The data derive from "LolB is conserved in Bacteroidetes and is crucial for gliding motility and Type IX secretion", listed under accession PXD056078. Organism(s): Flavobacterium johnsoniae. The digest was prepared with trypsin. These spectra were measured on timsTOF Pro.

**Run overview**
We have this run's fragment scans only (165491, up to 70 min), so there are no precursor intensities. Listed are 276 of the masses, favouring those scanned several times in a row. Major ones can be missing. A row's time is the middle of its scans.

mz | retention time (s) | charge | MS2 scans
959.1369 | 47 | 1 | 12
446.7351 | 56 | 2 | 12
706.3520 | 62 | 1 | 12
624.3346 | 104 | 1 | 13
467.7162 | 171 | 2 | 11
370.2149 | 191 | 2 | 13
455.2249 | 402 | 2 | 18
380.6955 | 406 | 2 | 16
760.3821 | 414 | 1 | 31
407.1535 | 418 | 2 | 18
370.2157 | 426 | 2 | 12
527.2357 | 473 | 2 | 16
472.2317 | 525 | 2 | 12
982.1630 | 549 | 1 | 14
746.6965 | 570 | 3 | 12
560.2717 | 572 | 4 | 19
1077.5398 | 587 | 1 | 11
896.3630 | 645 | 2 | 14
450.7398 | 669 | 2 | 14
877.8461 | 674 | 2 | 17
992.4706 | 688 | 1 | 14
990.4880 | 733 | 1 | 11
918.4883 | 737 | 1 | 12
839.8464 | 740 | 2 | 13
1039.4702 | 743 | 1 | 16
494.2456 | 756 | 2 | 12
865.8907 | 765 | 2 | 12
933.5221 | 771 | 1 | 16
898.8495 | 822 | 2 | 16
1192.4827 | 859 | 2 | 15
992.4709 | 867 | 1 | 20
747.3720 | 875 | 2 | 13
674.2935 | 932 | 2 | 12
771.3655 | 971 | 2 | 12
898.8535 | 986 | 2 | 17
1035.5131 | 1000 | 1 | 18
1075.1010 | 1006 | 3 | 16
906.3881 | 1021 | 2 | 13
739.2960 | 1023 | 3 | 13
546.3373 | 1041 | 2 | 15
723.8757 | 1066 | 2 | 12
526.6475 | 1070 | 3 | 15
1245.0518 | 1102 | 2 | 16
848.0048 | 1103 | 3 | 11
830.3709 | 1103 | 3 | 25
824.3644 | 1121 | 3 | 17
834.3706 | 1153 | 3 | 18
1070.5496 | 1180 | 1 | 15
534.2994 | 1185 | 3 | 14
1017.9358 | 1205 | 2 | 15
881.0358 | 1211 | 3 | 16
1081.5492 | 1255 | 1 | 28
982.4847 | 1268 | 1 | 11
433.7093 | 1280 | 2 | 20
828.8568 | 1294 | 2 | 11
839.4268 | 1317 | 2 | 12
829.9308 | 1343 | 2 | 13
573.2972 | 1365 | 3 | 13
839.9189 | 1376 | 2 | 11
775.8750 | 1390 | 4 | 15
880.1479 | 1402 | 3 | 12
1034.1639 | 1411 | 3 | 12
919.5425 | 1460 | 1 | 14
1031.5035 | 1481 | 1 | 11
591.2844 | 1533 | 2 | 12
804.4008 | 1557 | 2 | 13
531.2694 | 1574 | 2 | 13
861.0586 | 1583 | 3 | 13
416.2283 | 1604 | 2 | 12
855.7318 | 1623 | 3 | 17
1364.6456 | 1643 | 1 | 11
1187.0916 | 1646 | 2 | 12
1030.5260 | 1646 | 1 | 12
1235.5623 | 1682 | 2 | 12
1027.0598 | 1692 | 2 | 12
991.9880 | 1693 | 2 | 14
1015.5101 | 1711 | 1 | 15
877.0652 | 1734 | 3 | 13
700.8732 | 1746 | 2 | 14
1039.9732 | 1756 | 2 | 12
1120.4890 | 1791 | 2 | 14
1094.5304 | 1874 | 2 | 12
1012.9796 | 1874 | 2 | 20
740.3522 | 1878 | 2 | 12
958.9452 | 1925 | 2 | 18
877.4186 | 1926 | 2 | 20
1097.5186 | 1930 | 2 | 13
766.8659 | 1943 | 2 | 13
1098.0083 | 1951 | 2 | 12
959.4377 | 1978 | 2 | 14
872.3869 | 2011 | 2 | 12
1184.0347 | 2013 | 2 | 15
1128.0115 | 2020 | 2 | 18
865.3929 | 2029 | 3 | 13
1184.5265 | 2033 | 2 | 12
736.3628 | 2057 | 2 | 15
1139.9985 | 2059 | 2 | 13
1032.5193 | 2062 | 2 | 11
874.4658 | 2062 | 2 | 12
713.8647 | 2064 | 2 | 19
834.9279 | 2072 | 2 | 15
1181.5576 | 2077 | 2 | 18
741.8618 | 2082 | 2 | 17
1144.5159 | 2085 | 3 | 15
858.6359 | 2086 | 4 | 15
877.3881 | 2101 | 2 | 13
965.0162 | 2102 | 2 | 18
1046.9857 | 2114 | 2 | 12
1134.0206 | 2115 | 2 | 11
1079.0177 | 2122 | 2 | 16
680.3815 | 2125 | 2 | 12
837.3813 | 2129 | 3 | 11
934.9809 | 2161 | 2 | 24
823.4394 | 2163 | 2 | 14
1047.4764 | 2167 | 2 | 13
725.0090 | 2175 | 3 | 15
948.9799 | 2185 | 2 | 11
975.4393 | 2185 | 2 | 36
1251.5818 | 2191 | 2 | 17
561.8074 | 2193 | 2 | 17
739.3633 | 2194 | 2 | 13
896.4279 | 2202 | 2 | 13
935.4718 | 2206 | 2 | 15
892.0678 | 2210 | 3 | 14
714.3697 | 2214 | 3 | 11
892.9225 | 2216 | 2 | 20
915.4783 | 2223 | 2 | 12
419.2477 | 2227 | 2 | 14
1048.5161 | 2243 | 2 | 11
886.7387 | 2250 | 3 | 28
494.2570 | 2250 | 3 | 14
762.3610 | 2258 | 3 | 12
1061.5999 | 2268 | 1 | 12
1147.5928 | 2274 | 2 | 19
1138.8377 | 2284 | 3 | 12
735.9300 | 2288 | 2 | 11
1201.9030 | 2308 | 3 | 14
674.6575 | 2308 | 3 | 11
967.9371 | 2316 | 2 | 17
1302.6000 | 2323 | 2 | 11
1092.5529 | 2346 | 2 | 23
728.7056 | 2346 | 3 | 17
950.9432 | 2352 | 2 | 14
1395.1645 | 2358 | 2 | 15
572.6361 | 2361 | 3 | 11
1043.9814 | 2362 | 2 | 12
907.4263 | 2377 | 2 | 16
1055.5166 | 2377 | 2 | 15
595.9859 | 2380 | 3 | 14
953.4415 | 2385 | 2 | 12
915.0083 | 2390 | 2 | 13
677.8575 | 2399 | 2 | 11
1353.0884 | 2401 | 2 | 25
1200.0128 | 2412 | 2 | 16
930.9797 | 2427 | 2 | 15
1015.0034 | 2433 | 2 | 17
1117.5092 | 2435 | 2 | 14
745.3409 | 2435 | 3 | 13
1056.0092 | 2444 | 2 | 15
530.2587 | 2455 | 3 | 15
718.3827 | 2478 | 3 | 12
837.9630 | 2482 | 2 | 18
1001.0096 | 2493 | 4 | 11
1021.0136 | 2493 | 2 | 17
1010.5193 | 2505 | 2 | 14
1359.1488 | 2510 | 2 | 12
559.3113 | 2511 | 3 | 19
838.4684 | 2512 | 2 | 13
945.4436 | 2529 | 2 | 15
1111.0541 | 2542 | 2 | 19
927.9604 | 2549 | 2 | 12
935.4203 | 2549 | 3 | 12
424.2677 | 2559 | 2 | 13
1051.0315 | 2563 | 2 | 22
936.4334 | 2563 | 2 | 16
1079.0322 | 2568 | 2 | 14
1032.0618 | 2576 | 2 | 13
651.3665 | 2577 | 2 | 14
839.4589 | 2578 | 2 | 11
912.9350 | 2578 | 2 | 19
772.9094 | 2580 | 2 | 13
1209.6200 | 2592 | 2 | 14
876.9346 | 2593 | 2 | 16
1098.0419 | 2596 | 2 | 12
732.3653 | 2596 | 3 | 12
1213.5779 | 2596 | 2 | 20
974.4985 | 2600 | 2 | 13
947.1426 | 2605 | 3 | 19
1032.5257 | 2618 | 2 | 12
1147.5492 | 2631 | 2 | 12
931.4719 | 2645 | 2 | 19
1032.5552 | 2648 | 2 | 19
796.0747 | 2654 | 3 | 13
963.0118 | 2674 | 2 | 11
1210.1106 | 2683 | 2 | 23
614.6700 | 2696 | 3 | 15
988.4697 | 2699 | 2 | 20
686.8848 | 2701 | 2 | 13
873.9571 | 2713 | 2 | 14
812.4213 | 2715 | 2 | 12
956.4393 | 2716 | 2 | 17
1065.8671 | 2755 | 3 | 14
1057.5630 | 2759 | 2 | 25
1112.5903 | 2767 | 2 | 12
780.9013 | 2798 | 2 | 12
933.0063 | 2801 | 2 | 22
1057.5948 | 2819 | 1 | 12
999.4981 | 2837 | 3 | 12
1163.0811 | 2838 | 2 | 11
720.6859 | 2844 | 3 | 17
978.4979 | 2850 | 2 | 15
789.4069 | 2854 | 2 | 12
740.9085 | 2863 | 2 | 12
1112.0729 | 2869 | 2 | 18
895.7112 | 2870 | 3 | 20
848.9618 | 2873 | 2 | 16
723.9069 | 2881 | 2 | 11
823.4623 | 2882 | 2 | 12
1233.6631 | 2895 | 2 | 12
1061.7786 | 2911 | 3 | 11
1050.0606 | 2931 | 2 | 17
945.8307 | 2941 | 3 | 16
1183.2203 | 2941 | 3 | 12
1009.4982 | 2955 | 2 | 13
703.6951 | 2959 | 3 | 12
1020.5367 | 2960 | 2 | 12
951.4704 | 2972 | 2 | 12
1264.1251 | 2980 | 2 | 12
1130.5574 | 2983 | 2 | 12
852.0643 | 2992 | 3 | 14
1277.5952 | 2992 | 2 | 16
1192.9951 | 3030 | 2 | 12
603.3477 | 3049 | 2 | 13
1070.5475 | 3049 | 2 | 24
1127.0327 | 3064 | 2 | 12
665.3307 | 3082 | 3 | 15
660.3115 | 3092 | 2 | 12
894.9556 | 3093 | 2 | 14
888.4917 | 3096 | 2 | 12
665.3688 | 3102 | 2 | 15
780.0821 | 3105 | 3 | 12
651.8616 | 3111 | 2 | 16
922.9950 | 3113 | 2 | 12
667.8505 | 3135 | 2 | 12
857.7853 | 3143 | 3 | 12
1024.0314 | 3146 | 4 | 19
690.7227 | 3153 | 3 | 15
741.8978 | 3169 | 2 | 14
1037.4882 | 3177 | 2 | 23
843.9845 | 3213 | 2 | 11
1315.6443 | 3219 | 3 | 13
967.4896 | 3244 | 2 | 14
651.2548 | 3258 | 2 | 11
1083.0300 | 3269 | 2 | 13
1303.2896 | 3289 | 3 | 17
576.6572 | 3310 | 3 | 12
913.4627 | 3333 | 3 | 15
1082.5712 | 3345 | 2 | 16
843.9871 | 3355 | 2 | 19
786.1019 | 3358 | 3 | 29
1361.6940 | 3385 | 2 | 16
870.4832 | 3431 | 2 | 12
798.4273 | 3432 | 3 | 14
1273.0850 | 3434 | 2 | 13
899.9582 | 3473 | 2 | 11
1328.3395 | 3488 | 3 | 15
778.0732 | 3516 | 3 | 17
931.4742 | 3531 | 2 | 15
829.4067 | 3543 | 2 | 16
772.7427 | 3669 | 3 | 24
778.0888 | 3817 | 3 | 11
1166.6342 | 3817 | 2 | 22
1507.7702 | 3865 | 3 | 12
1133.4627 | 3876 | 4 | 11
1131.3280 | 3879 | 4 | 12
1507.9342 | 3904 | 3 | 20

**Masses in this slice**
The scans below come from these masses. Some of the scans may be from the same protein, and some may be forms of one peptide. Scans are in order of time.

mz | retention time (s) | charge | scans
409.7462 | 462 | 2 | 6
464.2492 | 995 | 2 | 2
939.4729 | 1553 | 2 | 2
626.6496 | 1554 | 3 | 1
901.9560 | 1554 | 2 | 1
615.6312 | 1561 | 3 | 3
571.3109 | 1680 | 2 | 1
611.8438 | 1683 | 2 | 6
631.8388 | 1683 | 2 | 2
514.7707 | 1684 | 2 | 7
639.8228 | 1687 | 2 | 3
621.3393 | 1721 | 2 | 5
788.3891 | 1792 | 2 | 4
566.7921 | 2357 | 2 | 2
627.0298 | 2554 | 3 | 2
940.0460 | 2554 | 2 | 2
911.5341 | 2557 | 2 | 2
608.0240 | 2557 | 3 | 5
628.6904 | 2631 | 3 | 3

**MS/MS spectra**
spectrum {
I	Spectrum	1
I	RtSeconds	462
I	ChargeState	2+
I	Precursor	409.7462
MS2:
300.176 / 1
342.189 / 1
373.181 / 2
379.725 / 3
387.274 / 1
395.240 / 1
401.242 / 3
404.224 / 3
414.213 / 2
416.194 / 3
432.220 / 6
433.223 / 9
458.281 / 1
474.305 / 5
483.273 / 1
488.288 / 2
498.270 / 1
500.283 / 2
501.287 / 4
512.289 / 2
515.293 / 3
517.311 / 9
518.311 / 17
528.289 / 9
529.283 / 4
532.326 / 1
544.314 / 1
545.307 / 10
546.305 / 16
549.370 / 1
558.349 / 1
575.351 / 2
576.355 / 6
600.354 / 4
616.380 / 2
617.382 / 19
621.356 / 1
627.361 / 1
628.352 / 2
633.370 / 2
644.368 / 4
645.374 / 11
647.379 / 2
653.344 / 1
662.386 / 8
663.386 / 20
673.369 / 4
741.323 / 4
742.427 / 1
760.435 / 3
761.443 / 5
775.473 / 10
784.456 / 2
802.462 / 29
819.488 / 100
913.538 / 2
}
Peaks accounted for:
y(3) 387.274
y(4) 474.305
y(5) 575.351
y(6) 662.386
b(4) 432.220
b(5) 545.307
b(6) 644.368
b(4)-H2O 414.213
a(4) 404.224
a(5) 517.311
a(6) 616.380
Peptide call: RSTSIVR
Certainty: 90%

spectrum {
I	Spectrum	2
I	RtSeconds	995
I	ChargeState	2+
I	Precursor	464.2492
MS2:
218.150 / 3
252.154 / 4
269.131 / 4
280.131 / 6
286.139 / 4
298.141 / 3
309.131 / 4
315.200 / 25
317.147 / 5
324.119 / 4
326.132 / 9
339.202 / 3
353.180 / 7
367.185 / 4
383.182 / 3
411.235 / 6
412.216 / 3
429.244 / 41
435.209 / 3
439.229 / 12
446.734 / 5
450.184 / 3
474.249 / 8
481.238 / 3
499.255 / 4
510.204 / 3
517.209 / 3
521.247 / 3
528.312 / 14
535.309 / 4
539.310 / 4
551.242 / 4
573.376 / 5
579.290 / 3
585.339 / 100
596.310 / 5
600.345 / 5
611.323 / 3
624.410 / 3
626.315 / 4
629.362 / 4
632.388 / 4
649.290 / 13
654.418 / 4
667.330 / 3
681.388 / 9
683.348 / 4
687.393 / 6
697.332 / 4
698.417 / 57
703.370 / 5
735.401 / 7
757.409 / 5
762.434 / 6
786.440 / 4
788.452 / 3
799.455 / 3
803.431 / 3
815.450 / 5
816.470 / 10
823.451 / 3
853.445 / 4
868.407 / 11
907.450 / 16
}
Peaks accounted for:
y(2) 218.150
y(3) 315.200
y(4) 429.244
y(5) 528.312
y(6) 585.339
y(7) 698.417
b(5) 499.255
y(4)-H2O 411.235
y(4)-NH3 412.216
y(7)-NH3 681.388
b(3)-NH3 326.132
b(5)-H2O 481.238
internal DLG 286.139
Peptide call: NDLGVNPAK
Certainty: 99%

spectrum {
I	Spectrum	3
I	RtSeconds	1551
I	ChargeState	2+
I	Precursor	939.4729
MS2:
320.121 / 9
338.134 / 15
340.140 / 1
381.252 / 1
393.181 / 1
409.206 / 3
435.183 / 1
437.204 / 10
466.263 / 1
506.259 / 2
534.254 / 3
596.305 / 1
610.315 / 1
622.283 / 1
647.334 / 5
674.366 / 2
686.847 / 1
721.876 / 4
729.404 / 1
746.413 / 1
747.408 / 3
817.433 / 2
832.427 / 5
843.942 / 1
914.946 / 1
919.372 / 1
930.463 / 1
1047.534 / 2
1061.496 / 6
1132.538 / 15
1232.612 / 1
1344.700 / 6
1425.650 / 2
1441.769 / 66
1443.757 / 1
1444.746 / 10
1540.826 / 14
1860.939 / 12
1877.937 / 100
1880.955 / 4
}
Peaks accounted for:
y(5) 674.366
y(7) 832.427
y(9) 1061.496
y(10) 1132.538
y(12) 1344.700
y(14) 1540.826
b(3) 338.134
b(4) 437.204
b(5) 534.254
b(6) 647.334
b(7) 746.413
b(8) 817.433
y(15)-NH3++ 843.942
b(3)-H2O 320.121
a(4) 409.206
a(5) 506.259
precursor-H2O++ 930.463
precursor 1877.937
internal PLVA 381.252
Peptide call: SSYVPLVANDSAENK[Carbamidomethyl]AR
Certainty: 65%
Next best: SSYVPLVANDSAE[Carbamidomethyl]NKAR, probability 5%
The site of the modification is ambiguous.

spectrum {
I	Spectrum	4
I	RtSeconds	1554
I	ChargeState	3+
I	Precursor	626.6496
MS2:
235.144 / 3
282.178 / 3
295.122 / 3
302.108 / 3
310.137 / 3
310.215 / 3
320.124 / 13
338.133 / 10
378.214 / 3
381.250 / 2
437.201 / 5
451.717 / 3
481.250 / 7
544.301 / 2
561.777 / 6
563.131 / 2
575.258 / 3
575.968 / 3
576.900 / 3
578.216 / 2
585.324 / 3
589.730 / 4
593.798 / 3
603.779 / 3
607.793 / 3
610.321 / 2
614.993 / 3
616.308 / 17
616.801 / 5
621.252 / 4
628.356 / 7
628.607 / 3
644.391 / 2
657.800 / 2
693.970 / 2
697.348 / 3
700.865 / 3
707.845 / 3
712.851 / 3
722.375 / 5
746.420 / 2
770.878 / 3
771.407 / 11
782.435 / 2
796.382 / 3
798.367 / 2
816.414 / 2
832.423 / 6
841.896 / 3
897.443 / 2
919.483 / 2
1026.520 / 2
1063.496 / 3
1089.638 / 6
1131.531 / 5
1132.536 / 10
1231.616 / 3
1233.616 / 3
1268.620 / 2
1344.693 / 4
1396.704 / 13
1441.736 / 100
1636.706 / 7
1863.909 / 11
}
Peaks accounted for:
y(7) 832.423
y(10) 1132.536
y(11) 1231.616
y(11)++ 616.308
y(12) 1344.693
y(13) 1441.736
b(3) 338.133
b(4) 437.201
b(7) 746.420
y(11)-NH3++ 607.793
y(13)-NH3++ 712.851
b(3)-H2O 320.124
a(3) 310.137
internal VPL 310.215
internal PLVA 381.250
internal PLVAND 610.321
Peptide call: SSYVPLVANDSAENK[Carbamidomethyl]AR
Certainty: 35%

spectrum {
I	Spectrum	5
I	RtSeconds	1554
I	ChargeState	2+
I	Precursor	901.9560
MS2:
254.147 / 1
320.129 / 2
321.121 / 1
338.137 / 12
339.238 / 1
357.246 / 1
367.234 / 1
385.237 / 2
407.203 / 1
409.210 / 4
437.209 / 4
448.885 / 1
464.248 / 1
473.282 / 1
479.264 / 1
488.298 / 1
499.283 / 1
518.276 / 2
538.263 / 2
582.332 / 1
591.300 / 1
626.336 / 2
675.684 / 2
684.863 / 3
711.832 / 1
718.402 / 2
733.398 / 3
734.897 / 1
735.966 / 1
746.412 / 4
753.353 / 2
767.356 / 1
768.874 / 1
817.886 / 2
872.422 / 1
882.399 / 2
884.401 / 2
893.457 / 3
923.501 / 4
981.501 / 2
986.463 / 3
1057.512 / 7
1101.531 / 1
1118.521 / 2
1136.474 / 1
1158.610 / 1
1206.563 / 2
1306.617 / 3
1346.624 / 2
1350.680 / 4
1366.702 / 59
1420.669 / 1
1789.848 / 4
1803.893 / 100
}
Peaks accounted for:
y(4) 488.298
y(8) 872.422
y(9) 986.463
y(10) 1057.512
y(13) 1366.702
y(14)++ 733.398
b(3) 338.137
b(4) 437.209
b(7) 746.412
y(12)-H2O++ 626.336
b(3)-H2O 320.129
a(4) 409.210
precursor-NH3++ 893.457
internal YVPL 473.282
Peptide call: SSYVPLVANDS[Dehydrated]AENKAR
Certainty: 15%
Next best: SSYVPLVAND[Dehydrated]SAENKAR, probability 15%; SSYVPLVANDSAE[Dehydrated]NKAR, probability 10%
The site of the modification is ambiguous.

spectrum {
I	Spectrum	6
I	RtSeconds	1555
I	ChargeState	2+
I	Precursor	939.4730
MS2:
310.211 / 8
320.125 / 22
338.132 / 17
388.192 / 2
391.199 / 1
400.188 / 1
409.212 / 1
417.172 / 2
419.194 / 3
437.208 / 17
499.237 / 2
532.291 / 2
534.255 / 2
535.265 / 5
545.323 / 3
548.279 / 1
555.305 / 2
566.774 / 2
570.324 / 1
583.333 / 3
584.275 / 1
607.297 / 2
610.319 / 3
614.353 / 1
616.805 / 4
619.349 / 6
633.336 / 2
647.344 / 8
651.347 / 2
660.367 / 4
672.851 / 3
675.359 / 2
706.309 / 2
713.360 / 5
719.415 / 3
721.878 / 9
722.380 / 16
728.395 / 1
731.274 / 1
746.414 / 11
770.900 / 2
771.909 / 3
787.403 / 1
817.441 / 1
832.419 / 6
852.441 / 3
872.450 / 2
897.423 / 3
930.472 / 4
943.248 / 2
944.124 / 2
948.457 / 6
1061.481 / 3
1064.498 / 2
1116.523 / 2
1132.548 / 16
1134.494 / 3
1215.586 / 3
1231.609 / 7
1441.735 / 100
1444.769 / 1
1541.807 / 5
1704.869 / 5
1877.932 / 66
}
Peaks accounted for:
y(4) 545.323
y(7) 832.419
y(9) 1061.481
y(10) 1132.548
y(10)++ 566.774
y(11) 1231.609
y(12)++ 672.851
y(13) 1441.735
y(14)++ 770.900
y(15)++ 852.441
b(3) 338.132
b(4) 437.208
b(5) 534.255
b(6) 647.344
b(7) 746.414
b(8) 817.441
y(11)-H2O++ 607.297
b(3)-H2O 320.125
b(4)-H2O 419.194
b(7)-H2O 728.395
b(11)-NH3 1116.523
a(4) 409.212
a(6) 619.349
precursor-H2O++ 930.472
precursor 1877.932
internal VPL 310.211
internal PLVAND 610.319
Peptide call: SSYVPLVANDSAENK[Carbamidomethyl]AR
Certainty: 70%

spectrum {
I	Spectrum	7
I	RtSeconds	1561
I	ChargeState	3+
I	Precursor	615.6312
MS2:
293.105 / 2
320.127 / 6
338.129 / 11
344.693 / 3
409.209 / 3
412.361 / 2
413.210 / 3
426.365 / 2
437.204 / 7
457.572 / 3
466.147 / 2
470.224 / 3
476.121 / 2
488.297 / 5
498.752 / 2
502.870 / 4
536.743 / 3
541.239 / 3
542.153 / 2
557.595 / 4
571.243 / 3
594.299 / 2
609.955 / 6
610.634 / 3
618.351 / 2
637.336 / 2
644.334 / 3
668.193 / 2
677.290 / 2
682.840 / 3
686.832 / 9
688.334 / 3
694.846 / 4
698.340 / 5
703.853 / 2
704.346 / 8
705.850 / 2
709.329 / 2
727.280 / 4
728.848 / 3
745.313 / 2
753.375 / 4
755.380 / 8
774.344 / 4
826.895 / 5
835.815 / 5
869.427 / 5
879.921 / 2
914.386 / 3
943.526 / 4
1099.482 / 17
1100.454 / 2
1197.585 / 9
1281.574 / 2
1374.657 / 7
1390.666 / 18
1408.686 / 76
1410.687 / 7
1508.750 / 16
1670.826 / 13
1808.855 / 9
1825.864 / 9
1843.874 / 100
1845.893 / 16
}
Peaks accounted for:
y(4) 488.297
y(6)++ 344.693
y(8) 914.386
y(10) 1099.482
y(13) 1408.686
y(15) 1670.826
b(3) 338.129
b(4) 437.204
y(10)-H2O++ 541.239
y(13)-H2O 1390.666
y(15)-H2O++ 826.895
b(3)-H2O 320.127
a(4) 409.209
precursor-NH3+++ 609.955
Peptide call: SSYVPLVANDSAENKAR + an aluminium ion in place of three protons (+23.958 Da) (site open)
Certainty: 40%

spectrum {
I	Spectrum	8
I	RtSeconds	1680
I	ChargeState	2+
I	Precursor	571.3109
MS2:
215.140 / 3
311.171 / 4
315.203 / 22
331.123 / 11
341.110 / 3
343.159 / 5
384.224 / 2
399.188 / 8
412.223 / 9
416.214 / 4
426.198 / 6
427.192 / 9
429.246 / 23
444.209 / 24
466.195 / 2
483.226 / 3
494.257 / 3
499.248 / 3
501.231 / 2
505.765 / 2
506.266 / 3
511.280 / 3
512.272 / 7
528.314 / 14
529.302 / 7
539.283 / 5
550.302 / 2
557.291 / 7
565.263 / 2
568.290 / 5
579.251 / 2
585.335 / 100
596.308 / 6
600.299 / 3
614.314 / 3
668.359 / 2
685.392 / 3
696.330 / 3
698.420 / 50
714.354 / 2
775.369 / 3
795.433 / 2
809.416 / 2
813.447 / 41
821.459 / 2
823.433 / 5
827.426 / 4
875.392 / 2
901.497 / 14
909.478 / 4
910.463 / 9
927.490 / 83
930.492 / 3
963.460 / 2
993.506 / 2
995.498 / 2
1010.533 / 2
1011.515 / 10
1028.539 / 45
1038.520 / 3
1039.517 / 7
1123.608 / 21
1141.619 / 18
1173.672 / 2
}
Against scan 2, this peptide measures about 214.12 Da heavier. The peaks in common include that scan's y(3), y(4), y(5), y(6) and y(7).
Peaks accounted for:
y(3) 315.203
y(4) 429.246
y(5) 528.314
y(6) 585.335
y(7) 698.420
y(8) 813.447
y(9) 927.490
y(10) 1028.539
b(2) 215.140
b(4) 444.209
b(5) 557.291
b(6) 614.314
b(8) 827.426
y(4)-NH3 412.223
y(8)-H2O 795.433
y(9)-H2O 909.478
y(9)-NH3 910.463
y(10)-H2O 1010.533
y(10)-NH3 1011.515
y(10)-H2O++ 505.765
b(3)-H2O 311.171
b(4)-H2O 426.198
b(5)-H2O 539.283
b(6)-H2O 596.308
b(8)-H2O 809.416
a(4) 416.214
a(5) 529.302
precursor 1141.619
internal TND 331.123
internal NDL 343.159
internal LGVN 384.224
Peptide call: LTNDLGVNPAK
Certainty: 99%

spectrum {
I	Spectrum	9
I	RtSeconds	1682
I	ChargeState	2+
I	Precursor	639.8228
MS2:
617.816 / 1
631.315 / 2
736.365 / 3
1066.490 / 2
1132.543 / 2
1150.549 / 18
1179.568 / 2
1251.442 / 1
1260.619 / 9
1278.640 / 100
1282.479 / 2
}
Peaks accounted for:
y(10) 1066.490
y(11) 1179.568
b(11) 1132.543
precursor-NH3++ 631.315
precursor 1278.640
Peptide call: VLTNDLGVNPAK plus a calcium ion in place of two protons (+37.947 Da), site not determined
Certainty: 40%

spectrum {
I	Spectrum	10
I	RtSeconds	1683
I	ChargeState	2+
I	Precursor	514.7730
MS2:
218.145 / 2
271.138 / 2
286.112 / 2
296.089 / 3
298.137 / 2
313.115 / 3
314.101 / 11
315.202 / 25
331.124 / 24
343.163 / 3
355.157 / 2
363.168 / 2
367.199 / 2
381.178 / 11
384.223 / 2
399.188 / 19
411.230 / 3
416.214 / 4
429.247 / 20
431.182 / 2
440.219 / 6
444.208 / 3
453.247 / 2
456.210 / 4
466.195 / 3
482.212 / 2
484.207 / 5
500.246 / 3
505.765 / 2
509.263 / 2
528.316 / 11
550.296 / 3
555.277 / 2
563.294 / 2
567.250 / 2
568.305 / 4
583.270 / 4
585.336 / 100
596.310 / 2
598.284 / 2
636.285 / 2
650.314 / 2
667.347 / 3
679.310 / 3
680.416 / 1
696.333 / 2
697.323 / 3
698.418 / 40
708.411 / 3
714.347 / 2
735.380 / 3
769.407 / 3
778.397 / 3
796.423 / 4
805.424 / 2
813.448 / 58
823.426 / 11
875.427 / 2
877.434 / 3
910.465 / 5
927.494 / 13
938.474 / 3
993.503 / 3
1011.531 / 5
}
Compared with scan 2, this peptide measures about 101.05 Da heavier. Recurring here: that scan's y(3), y(4), y(5), y(6) and y(7).
Peaks accounted for:
y(3) 315.202
y(4) 429.247
y(5) 528.316
y(6) 585.336
y(7) 698.418
y(8) 813.448
y(9) 927.494
b(3) 331.124
b(4) 444.208
b(7) 714.347
y(6)-NH3 568.305
y(8)-NH3 796.423
y(9)-NH3 910.465
b(3)-H2O 313.115
b(3)-NH3 314.101
b(5)-NH3 484.207
b(6)-NH3 583.270
b(7)-H2O 696.333
b(7)-NH3 697.323
a(4) 416.214
precursor-H2O++ 505.765
internal GVN 271.138
internal NDL 343.163
internal LGVN 384.223
Peptide call: TNDLGVNPAK
Certainty: 99%

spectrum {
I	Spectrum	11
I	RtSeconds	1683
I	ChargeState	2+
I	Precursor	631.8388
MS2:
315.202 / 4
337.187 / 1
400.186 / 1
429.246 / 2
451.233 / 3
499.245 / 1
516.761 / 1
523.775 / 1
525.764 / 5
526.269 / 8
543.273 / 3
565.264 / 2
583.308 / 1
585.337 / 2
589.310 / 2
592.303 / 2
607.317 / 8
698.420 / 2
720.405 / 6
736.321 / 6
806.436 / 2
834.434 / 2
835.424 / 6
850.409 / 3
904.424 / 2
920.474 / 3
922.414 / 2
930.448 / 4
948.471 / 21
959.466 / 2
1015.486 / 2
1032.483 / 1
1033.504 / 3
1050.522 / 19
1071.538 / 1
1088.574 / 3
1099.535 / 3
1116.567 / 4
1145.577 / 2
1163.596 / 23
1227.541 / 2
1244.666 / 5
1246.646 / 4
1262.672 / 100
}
Compared with scan 8, this peptide measures about 121.06 Da heavier. Recurring here: that scan's y(3), y(4), y(6) and y(7). Moved by the same mass: that scan's b(4) to 565.264 (b(5) here), b(8) to 948.471 (b(9) here).
Peaks accounted for:
y(3) 315.202
y(4) 429.246
y(6) 585.337
y(7) 698.420
y(8) 835.424
y(10) 1050.522
y(10)++ 525.764
y(11) 1163.596
b(5) 565.264
b(8) 834.434
b(9) 948.471
b(11) 1116.567
y(10)-NH3 1033.504
y(10)-H2O++ 516.761
b(11)-NH3 1099.535
a(8) 806.436
a(11) 1088.574
precursor 1262.672
Peptide call: VLTNDLGVNPAK, carrying a sodium ion in place of a proton (+21.982 Da) at an undetermined site
Certainty: 90%

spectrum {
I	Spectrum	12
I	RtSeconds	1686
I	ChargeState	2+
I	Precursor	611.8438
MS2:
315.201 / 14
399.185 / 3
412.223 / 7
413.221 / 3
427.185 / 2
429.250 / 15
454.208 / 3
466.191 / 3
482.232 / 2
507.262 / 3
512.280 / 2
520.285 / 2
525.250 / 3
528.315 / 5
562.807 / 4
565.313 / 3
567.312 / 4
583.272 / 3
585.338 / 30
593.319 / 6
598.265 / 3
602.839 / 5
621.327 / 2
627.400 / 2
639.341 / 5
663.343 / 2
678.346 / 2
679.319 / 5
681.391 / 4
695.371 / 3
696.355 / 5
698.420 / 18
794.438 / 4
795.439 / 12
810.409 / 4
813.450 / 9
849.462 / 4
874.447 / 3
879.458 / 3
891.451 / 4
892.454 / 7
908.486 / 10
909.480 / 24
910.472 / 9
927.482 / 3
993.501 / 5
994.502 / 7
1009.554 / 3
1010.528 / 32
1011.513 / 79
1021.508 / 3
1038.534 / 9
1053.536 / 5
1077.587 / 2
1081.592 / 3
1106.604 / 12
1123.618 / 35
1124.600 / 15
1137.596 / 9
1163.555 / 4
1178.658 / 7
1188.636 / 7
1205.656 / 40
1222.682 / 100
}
Peaks accounted for: -
Peptide call: unassigned

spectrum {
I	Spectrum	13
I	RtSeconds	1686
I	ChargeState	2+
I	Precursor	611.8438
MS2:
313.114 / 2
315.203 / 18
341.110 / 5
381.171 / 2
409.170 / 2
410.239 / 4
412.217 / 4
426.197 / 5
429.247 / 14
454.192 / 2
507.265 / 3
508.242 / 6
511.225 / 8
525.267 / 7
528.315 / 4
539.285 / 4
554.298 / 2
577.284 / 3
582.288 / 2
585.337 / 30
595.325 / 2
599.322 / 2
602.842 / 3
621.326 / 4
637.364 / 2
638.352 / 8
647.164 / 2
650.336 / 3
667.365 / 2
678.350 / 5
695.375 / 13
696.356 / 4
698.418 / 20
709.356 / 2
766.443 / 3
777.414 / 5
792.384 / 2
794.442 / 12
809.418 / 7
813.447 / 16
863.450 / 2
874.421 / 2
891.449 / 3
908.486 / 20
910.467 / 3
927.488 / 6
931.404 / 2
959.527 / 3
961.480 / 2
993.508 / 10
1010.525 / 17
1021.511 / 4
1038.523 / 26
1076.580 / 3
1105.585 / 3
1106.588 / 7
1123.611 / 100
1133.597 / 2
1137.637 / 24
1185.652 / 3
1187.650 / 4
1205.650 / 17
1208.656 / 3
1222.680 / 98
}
Against scan 11, this peptide measures about 39.99 Da lighter. Recurring here: scan 11's y(3), y(4), y(6) and y(7). Shifted by that mass: that scan's b(5) to 525.267, b(8) to 794.442, b(9) to 908.486, b(11) to 1076.580, y(10) to 1010.525.
Peaks accounted for:
y(3) 315.203
y(4) 429.247
y(5) 528.315
y(6) 585.337
y(7) 698.418
y(8) 813.447
y(9) 927.488
y(10) 1010.525
y(11) 1123.611
b(4) 410.239
b(5) 525.267
b(6) 638.352
b(7) 695.375
b(8) 794.442
b(9) 908.486
b(11) 1076.580
y(4)-NH3 412.217
y(9)-NH3 910.467
y(10)-NH3 993.508
y(11)-NH3 1106.588
b(5)-NH3 508.242
b(6)-NH3 621.326
b(7)-NH3 678.350
b(8)-NH3 777.414
a(8) 766.443
precursor-H2O++ 602.842
precursor 1222.680
internal T[Dehydrated]ND 313.114
internal LT[Dehydrated]ND 426.197
Peptide call: VLT[Dehydrated]NDLGVNPAK
Certainty: 90%

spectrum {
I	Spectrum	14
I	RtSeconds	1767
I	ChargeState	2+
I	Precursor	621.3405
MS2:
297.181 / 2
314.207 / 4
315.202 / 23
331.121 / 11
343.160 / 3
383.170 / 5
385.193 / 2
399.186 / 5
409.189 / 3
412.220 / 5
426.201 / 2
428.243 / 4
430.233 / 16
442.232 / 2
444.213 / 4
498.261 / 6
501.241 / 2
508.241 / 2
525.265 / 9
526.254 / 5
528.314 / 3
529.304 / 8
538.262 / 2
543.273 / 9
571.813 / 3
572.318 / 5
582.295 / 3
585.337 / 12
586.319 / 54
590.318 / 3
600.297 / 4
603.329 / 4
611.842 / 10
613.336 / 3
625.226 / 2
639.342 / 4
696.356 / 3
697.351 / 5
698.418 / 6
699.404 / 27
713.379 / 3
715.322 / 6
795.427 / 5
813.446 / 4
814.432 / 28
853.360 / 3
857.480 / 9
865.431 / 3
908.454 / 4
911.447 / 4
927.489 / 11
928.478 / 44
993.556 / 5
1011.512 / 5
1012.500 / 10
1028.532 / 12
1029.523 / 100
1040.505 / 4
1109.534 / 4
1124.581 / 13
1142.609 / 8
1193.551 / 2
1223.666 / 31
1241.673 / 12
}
Against scan 13, this peptide measures about 18.99 Da heavier. Shared peaks include scan 13's y(3). Shifted by that mass: that scan's b(9) to 927.489, y(10) to 1029.523, y(11) to 1142.609.
Peaks accounted for:
y(3) 315.202
y(4) 430.233
y(5) 529.304
y(6) 586.319
y(7) 699.404
y(8) 814.432
y(9) 928.478
y(10) 1029.523
y(11) 1142.609
y(11)++ 571.813
b(3) 314.207
b(4) 428.243
b(5) 543.273
b(7) 713.379
b(9) 927.489
y(4)-H2O 412.220
y(9)-NH3 911.447
y(10)-H2O 1011.512
y(10)-NH3 1012.500
y(11)-H2O 1124.581
b(5)-H2O 525.265
b(5)-NH3 526.254
b(6)-NH3 639.342
b(7)-NH3 696.356
b(8)-NH3 795.427
precursor 1241.673
internal NDL 343.160
internal LTND 444.213
Peptide call: VLTNDLGVN[Deamidated]PAK
Certainty: 98%

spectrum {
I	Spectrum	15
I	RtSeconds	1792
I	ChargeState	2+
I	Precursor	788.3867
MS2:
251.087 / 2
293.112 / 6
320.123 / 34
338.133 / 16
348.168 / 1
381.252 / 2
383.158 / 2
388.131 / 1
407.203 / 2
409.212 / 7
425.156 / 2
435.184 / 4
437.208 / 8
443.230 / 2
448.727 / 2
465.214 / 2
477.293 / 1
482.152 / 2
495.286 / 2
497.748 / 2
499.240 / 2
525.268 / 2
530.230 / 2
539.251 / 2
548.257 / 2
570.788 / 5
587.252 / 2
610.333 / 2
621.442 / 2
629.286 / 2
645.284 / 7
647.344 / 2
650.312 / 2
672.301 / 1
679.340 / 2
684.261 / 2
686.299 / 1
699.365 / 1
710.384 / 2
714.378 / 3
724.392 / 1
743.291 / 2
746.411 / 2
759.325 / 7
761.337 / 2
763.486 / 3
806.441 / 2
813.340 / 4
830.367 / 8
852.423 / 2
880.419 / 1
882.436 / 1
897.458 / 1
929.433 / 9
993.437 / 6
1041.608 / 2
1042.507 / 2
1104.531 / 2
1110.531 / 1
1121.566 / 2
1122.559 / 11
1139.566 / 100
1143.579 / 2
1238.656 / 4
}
Peaks accounted for:
y(5) 548.257
y(6) 645.284
y(7) 759.325
y(8) 830.367
y(9) 929.433
y(9)++ 465.214
y(10) 1042.507
y(11) 1139.566
y(12) 1238.656
b(3) 338.133
b(4) 437.208
b(6) 647.344
b(7) 746.411
y(4)-H2O 443.230
y(8)-NH3 813.340
y(11)-H2O 1121.566
y(11)-NH3 1122.559
b(3)-H2O 320.123
internal PLVA 381.252
Peptide call: SSYVPLVAND[Dehydrated]SAENK
Certainty: 45%
Next best: SSYVPLVANDSAE[Dehydrated]NK, probability 30%; SSYVPLVANDS[Dehydrated]AENK, probability 10%
The site of the modification is ambiguous.

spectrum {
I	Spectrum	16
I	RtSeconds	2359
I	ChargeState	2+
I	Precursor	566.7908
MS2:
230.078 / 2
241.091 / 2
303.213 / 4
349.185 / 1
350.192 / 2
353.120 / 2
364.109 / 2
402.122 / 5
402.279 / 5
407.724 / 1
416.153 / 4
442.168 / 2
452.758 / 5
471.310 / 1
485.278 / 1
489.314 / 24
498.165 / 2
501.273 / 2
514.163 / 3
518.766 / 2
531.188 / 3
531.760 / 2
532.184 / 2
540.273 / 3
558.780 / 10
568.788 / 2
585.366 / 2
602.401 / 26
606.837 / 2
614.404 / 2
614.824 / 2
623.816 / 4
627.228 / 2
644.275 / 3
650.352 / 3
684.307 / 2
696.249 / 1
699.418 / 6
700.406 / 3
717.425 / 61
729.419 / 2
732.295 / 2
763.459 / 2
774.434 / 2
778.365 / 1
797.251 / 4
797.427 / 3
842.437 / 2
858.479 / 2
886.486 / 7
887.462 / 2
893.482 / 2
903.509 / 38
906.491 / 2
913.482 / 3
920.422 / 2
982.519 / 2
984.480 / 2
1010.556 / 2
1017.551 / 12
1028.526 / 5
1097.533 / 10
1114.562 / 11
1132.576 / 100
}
Peaks accounted for:
y(2) 303.213
y(3) 402.279
y(4) 489.314
y(5) 602.401
y(6) 717.425
y(7) 903.509
y(8) 1017.551
b(2) 230.078
b(3) 416.153
b(4) 531.188
b(5) 644.275
y(4)-H2O 471.310
y(5)-NH3 585.366
y(6)-H2O 699.418
y(6)-NH3 700.406
y(7)-NH3 886.486
b(4)-NH3 514.163
precursor 1132.576
Peptide call: DNWDLSVKR
Certainty: 99%

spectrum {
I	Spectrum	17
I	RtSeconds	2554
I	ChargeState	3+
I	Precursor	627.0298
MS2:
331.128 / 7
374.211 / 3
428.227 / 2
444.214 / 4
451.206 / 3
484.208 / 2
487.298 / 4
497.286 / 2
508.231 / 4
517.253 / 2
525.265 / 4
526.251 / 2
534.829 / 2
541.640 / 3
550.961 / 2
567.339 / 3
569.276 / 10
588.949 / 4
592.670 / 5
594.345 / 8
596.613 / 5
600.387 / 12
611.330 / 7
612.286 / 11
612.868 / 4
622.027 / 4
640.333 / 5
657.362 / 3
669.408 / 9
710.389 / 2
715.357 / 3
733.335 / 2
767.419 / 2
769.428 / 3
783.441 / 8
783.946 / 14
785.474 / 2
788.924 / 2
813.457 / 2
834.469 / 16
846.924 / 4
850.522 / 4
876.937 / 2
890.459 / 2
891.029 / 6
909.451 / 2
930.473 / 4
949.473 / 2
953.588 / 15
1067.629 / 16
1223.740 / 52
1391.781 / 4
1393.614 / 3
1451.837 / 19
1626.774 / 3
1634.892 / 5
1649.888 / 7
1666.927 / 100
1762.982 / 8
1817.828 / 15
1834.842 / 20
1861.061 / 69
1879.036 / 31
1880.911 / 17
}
Relative to scan 14, the neutral mass is about 637.40 Da heavier. Moved by the same mass: that scan's y(4) to 1067.629 (y(10) here), y(6) to 1223.740 (y(12) here), y(8) to 1451.837 (y(14) here), y(10) to 1666.927 (y(16) here).
Peaks accounted for:
y(4) 374.211
y(5) 487.298
y(6) 600.387
y(9) 953.588
y(10) 1067.629
y(12) 1223.740
y(14) 1451.837
y(15)++ 783.441
y(16) 1666.927
y(16)-NH3 1649.888
y(17)-NH3 1762.982
b(5)-H2O 525.265
b(5)-NH3 526.251
b(9)-NH3 909.451
y(15)++ isotope 783.946
Peptide call: VLTNDLGVNPAK[Carbamidomethyl]LIAAGR
Certainty: 70%

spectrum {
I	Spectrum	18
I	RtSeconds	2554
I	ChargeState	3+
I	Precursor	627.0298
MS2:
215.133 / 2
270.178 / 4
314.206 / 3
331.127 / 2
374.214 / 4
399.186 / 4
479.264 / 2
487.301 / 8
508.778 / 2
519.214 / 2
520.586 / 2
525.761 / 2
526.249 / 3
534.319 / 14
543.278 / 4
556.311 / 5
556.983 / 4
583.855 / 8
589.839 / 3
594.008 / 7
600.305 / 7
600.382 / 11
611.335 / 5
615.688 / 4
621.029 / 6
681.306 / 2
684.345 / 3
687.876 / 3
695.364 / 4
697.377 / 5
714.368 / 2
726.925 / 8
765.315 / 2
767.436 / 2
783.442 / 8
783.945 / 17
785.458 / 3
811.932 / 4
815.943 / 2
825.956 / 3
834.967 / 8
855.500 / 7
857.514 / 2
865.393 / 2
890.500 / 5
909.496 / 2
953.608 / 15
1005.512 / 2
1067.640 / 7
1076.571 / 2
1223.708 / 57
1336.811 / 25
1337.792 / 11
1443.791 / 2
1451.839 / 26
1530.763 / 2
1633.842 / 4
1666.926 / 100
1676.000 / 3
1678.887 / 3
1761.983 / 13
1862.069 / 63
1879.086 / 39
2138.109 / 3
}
Compared with scan 14, this peptide measures about 637.40 Da heavier. The peaks in common include scan 14's b(3) and b(5). Moved by the same mass: that scan's y(4) to 1067.640 (y(10) here), y(6) to 1223.708 (y(12) here), y(7) to 1336.811 (y(13) here), y(8) to 1451.839 (y(14) here), y(10) to 1666.926 (y(16) here).
Peaks accounted for:
y(4) 374.214
y(5) 487.301
y(6) 600.382
y(9) 953.608
y(10) 1067.640
y(10)++ 534.319
y(11)++ 583.855
y(12) 1223.708
y(13) 1336.811
y(14) 1451.839
y(15)++ 783.442
y(16) 1666.926
y(16)+++ 556.311
y(17)++ 890.500
y(17)+++ 594.008
b(3) 314.206
b(5) 543.278
y(17)-H2O 1761.983
b(5)-NH3 526.249
b(7)-H2O 695.364
b(11)-H2O 1076.571
precursor-H2O+++ 621.029
precursor 1879.086
internal TND 331.127
Peptide call: VLTNDLGVNPAK[Carbamidomethyl]LIAAGR
Certainty: 70%

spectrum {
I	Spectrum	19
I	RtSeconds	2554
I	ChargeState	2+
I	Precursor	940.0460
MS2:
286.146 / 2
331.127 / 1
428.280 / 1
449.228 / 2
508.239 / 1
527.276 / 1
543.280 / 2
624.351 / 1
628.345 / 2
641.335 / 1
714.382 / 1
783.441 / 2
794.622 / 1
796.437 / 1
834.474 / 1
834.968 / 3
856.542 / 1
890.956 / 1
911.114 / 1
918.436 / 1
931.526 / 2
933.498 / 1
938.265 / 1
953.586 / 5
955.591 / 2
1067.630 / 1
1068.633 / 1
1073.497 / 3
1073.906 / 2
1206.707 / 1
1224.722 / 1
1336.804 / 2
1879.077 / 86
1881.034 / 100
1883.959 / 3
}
Peaks accounted for:
y(8) 856.542
y(9) 953.586
y(10) 1067.630
y(13) 1336.804
y(15)++ 783.441
b(5) 543.280
precursor-NH3++ 931.526
precursor 1879.077
y(10) isotope 1068.633
Peptide call: VLTNDLGVNPAK[Carbamidomethyl]LIAAGR
Certainty: 35%

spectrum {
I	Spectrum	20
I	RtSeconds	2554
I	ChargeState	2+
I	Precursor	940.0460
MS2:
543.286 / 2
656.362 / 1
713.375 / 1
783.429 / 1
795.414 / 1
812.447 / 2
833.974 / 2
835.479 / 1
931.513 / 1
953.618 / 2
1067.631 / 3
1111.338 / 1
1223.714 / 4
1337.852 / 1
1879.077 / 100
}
Peaks accounted for:
y(10) 1067.631
y(12) 1223.714
y(15)++ 783.429
y(16)++ 833.974
b(5) 543.286
b(6) 656.362
b(7) 713.375
b(8) 812.447
b(8)-NH3 795.414
precursor-NH3++ 931.513
precursor 1879.077
Peptide call: VLTNDLGVNPAK[Carbamidomethyl]LIAAGR
Certainty: 35%

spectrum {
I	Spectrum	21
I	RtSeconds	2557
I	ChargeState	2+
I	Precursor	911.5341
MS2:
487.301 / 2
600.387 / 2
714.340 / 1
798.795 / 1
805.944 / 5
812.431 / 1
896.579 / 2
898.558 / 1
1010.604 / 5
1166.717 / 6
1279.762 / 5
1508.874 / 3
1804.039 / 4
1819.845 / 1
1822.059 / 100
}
Against scan 14, this peptide measures about 580.39 Da heavier. Shifted by that mass: scan 14's y(4) to 1010.604 (y(10) here), y(6) to 1166.717 (y(12) here), y(9) to 1508.874 (y(15) here).
Peaks accounted for:
y(5) 487.301
y(6) 600.387
y(9) 896.579
y(10) 1010.604
y(12) 1166.717
y(13) 1279.762
y(15) 1508.874
precursor 1822.059
Peptide call: VLTNDLGVNPAKLIAAGR
Certainty: 90%

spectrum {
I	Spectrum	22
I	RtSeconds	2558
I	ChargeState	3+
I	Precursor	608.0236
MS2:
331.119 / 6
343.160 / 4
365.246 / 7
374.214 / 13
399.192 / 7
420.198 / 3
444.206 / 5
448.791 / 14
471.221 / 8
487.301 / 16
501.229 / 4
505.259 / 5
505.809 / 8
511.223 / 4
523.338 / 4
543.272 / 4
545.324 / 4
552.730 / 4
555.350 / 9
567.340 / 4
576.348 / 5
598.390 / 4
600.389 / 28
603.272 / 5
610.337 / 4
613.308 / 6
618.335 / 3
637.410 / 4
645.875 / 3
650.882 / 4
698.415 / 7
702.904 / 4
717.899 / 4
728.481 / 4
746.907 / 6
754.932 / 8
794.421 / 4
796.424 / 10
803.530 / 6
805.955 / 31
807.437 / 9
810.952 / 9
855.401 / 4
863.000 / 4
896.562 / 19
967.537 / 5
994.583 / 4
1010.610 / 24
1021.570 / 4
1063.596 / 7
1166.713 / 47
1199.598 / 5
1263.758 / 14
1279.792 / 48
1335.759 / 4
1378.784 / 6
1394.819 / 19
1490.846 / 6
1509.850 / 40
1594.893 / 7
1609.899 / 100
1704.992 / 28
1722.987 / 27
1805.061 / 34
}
Same neutral mass as scan 21, in a different charge state and at about the same time. Shared peaks include that scan's y(5), y(6), y(9), y(10) and y(12).
Peaks accounted for:
y(4) 374.214
y(5) 487.301
y(6) 600.389
y(7) 728.481
y(9) 896.562
y(9)++ 448.791
y(10) 1010.610
y(10)++ 505.809
y(11)++ 555.350
y(12) 1166.713
y(13) 1279.792
y(14) 1394.819
y(15)++ 754.932
y(16) 1609.899
y(17) 1722.987
b(5) 543.272
b(13) 1335.759
y(15)-H2O 1490.846
y(17)-H2O 1704.992
internal NDL 343.160
internal LTND 444.206
Peptide call: VLTNDLGVNPAKLIAAGR
Certainty: 99%

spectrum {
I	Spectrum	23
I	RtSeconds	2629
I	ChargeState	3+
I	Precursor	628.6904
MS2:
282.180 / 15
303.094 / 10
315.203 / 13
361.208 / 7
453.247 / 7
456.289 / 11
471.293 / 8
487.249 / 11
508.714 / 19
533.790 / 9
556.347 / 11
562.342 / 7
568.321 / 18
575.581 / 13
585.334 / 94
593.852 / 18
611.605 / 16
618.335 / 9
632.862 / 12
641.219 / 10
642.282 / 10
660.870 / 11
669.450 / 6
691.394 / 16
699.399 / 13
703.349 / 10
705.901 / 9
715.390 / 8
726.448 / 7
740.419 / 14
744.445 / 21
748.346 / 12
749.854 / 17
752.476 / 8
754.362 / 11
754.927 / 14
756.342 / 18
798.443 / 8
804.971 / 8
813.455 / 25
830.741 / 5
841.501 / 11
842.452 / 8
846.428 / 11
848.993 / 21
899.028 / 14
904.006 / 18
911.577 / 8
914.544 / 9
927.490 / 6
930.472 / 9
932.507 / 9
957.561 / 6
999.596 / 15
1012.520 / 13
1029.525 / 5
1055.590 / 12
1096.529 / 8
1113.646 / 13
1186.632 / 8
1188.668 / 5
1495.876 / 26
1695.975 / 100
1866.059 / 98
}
Against scan 8, this peptide measures about 742.44 Da heavier. Shared peaks include scan 8's y(3), y(6), y(8) and y(9). Shifted by that mass: that scan's b(2) to 957.561 (b(9) here), b(4) to 1186.632 (b(11) here).
Peaks accounted for:
y(3) 315.203
y(6) 585.334
y(8) 813.455
y(9) 927.490
y(14) 1495.876
y(15)++ 804.971
y(16) 1695.975
y(17)++ 899.028
b(9) 957.561
b(11) 1186.632
Peptide call: STSIVRVLTNDLGVNPAK
Certainty: 99%

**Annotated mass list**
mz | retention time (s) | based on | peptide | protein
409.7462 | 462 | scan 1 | RSTSIVR | Chemotaxis protein MotB (A0A1M5SNU0)
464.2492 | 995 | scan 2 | NDLGVNPAK | Chemotaxis protein MotB (A0A1M5SNU0)
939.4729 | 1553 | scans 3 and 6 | SSYVPLVANDSAENK[Carbamidomethyl]AR (uncertain) | Chemotaxis protein MotB (A0A1M5SNU0), if the peptide is right
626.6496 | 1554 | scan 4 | SSYVPLVANDSAENK[Carbamidomethyl]AR (only a guess) | Chemotaxis protein MotB (A0A1M5SNU0), if the peptide is right
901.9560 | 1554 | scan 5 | SSYVPLVANDS[Dehydrated]AENKAR (only a guess) | Chemotaxis protein MotB (A0A1M5SNU0), if the peptide is right
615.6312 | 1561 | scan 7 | SSYVPLVANDSAENKAR with an aluminium ion in place of three protons (+23.958 Da) (unlocalised) (only a guess) | Chemotaxis protein MotB (A0A1M5SNU0), if the peptide is right
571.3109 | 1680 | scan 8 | LTNDLGVNPAK | Chemotaxis protein MotB (A0A1M5SNU0)
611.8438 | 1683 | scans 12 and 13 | VLT[Dehydrated]NDLGVNPAK | Chemotaxis protein MotB (A0A1M5SNU0)
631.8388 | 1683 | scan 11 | VLTNDLGVNPAK plus a sodium ion in place of a proton (+21.982 Da), site not determined | Chemotaxis protein MotB (A0A1M5SNU0)
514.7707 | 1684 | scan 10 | TNDLGVNPAK | Chemotaxis protein MotB (A0A1M5SNU0)
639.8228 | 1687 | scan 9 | VLTNDLGVNPAK, carrying a calcium ion in place of two protons (+37.947 Da) at an undetermined site (only a guess) | Chemotaxis protein MotB (A0A1M5SNU0), if the peptide is right
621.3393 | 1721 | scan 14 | VLTNDLGVN[Deamidated]PAK | Chemotaxis protein MotB (A0A1M5SNU0)
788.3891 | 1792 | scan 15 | SSYVPLVAND[Dehydrated]SAENK (site uncertain) | Chemotaxis protein MotB (A0A1M5SNU0)
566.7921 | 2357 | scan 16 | DNWDLSVKR | Chemotaxis protein MotB (A0A1M5SNU0)
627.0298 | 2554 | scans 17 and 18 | VLTNDLGVNPAK[Carbamidomethyl]LIAAGR (uncertain) | Chemotaxis protein MotB (A0A1M5SNU0), if the peptide is right
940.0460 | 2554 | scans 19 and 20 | VLTNDLGVNPAK[Carbamidomethyl]LIAAGR (only a guess) | Chemotaxis protein MotB (A0A1M5SNU0), if the peptide is right
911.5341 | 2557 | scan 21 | VLTNDLGVNPAKLIAAGR | Chemotaxis protein MotB (A0A1M5SNU0)
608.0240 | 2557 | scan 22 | VLTNDLGVNPAKLIAAGR | Chemotaxis protein MotB (A0A1M5SNU0)
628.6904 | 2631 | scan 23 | STSIVRVLTNDLGVNPAK | Chemotaxis protein MotB (A0A1M5SNU0)

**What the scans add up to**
- Scans 1, 2, 8, 10, 11, 13, 14, 15, 16, 21, 22 and 23: 9 peptides of Chemotaxis protein MotB (SAMN05444388_11065, A0A1M5SNU0). These scans cover residues 200-247 of its 277 residues. Scans 3, 4, 5, 6, 7, 9, 17, 18, 19 and 20 may belong here too.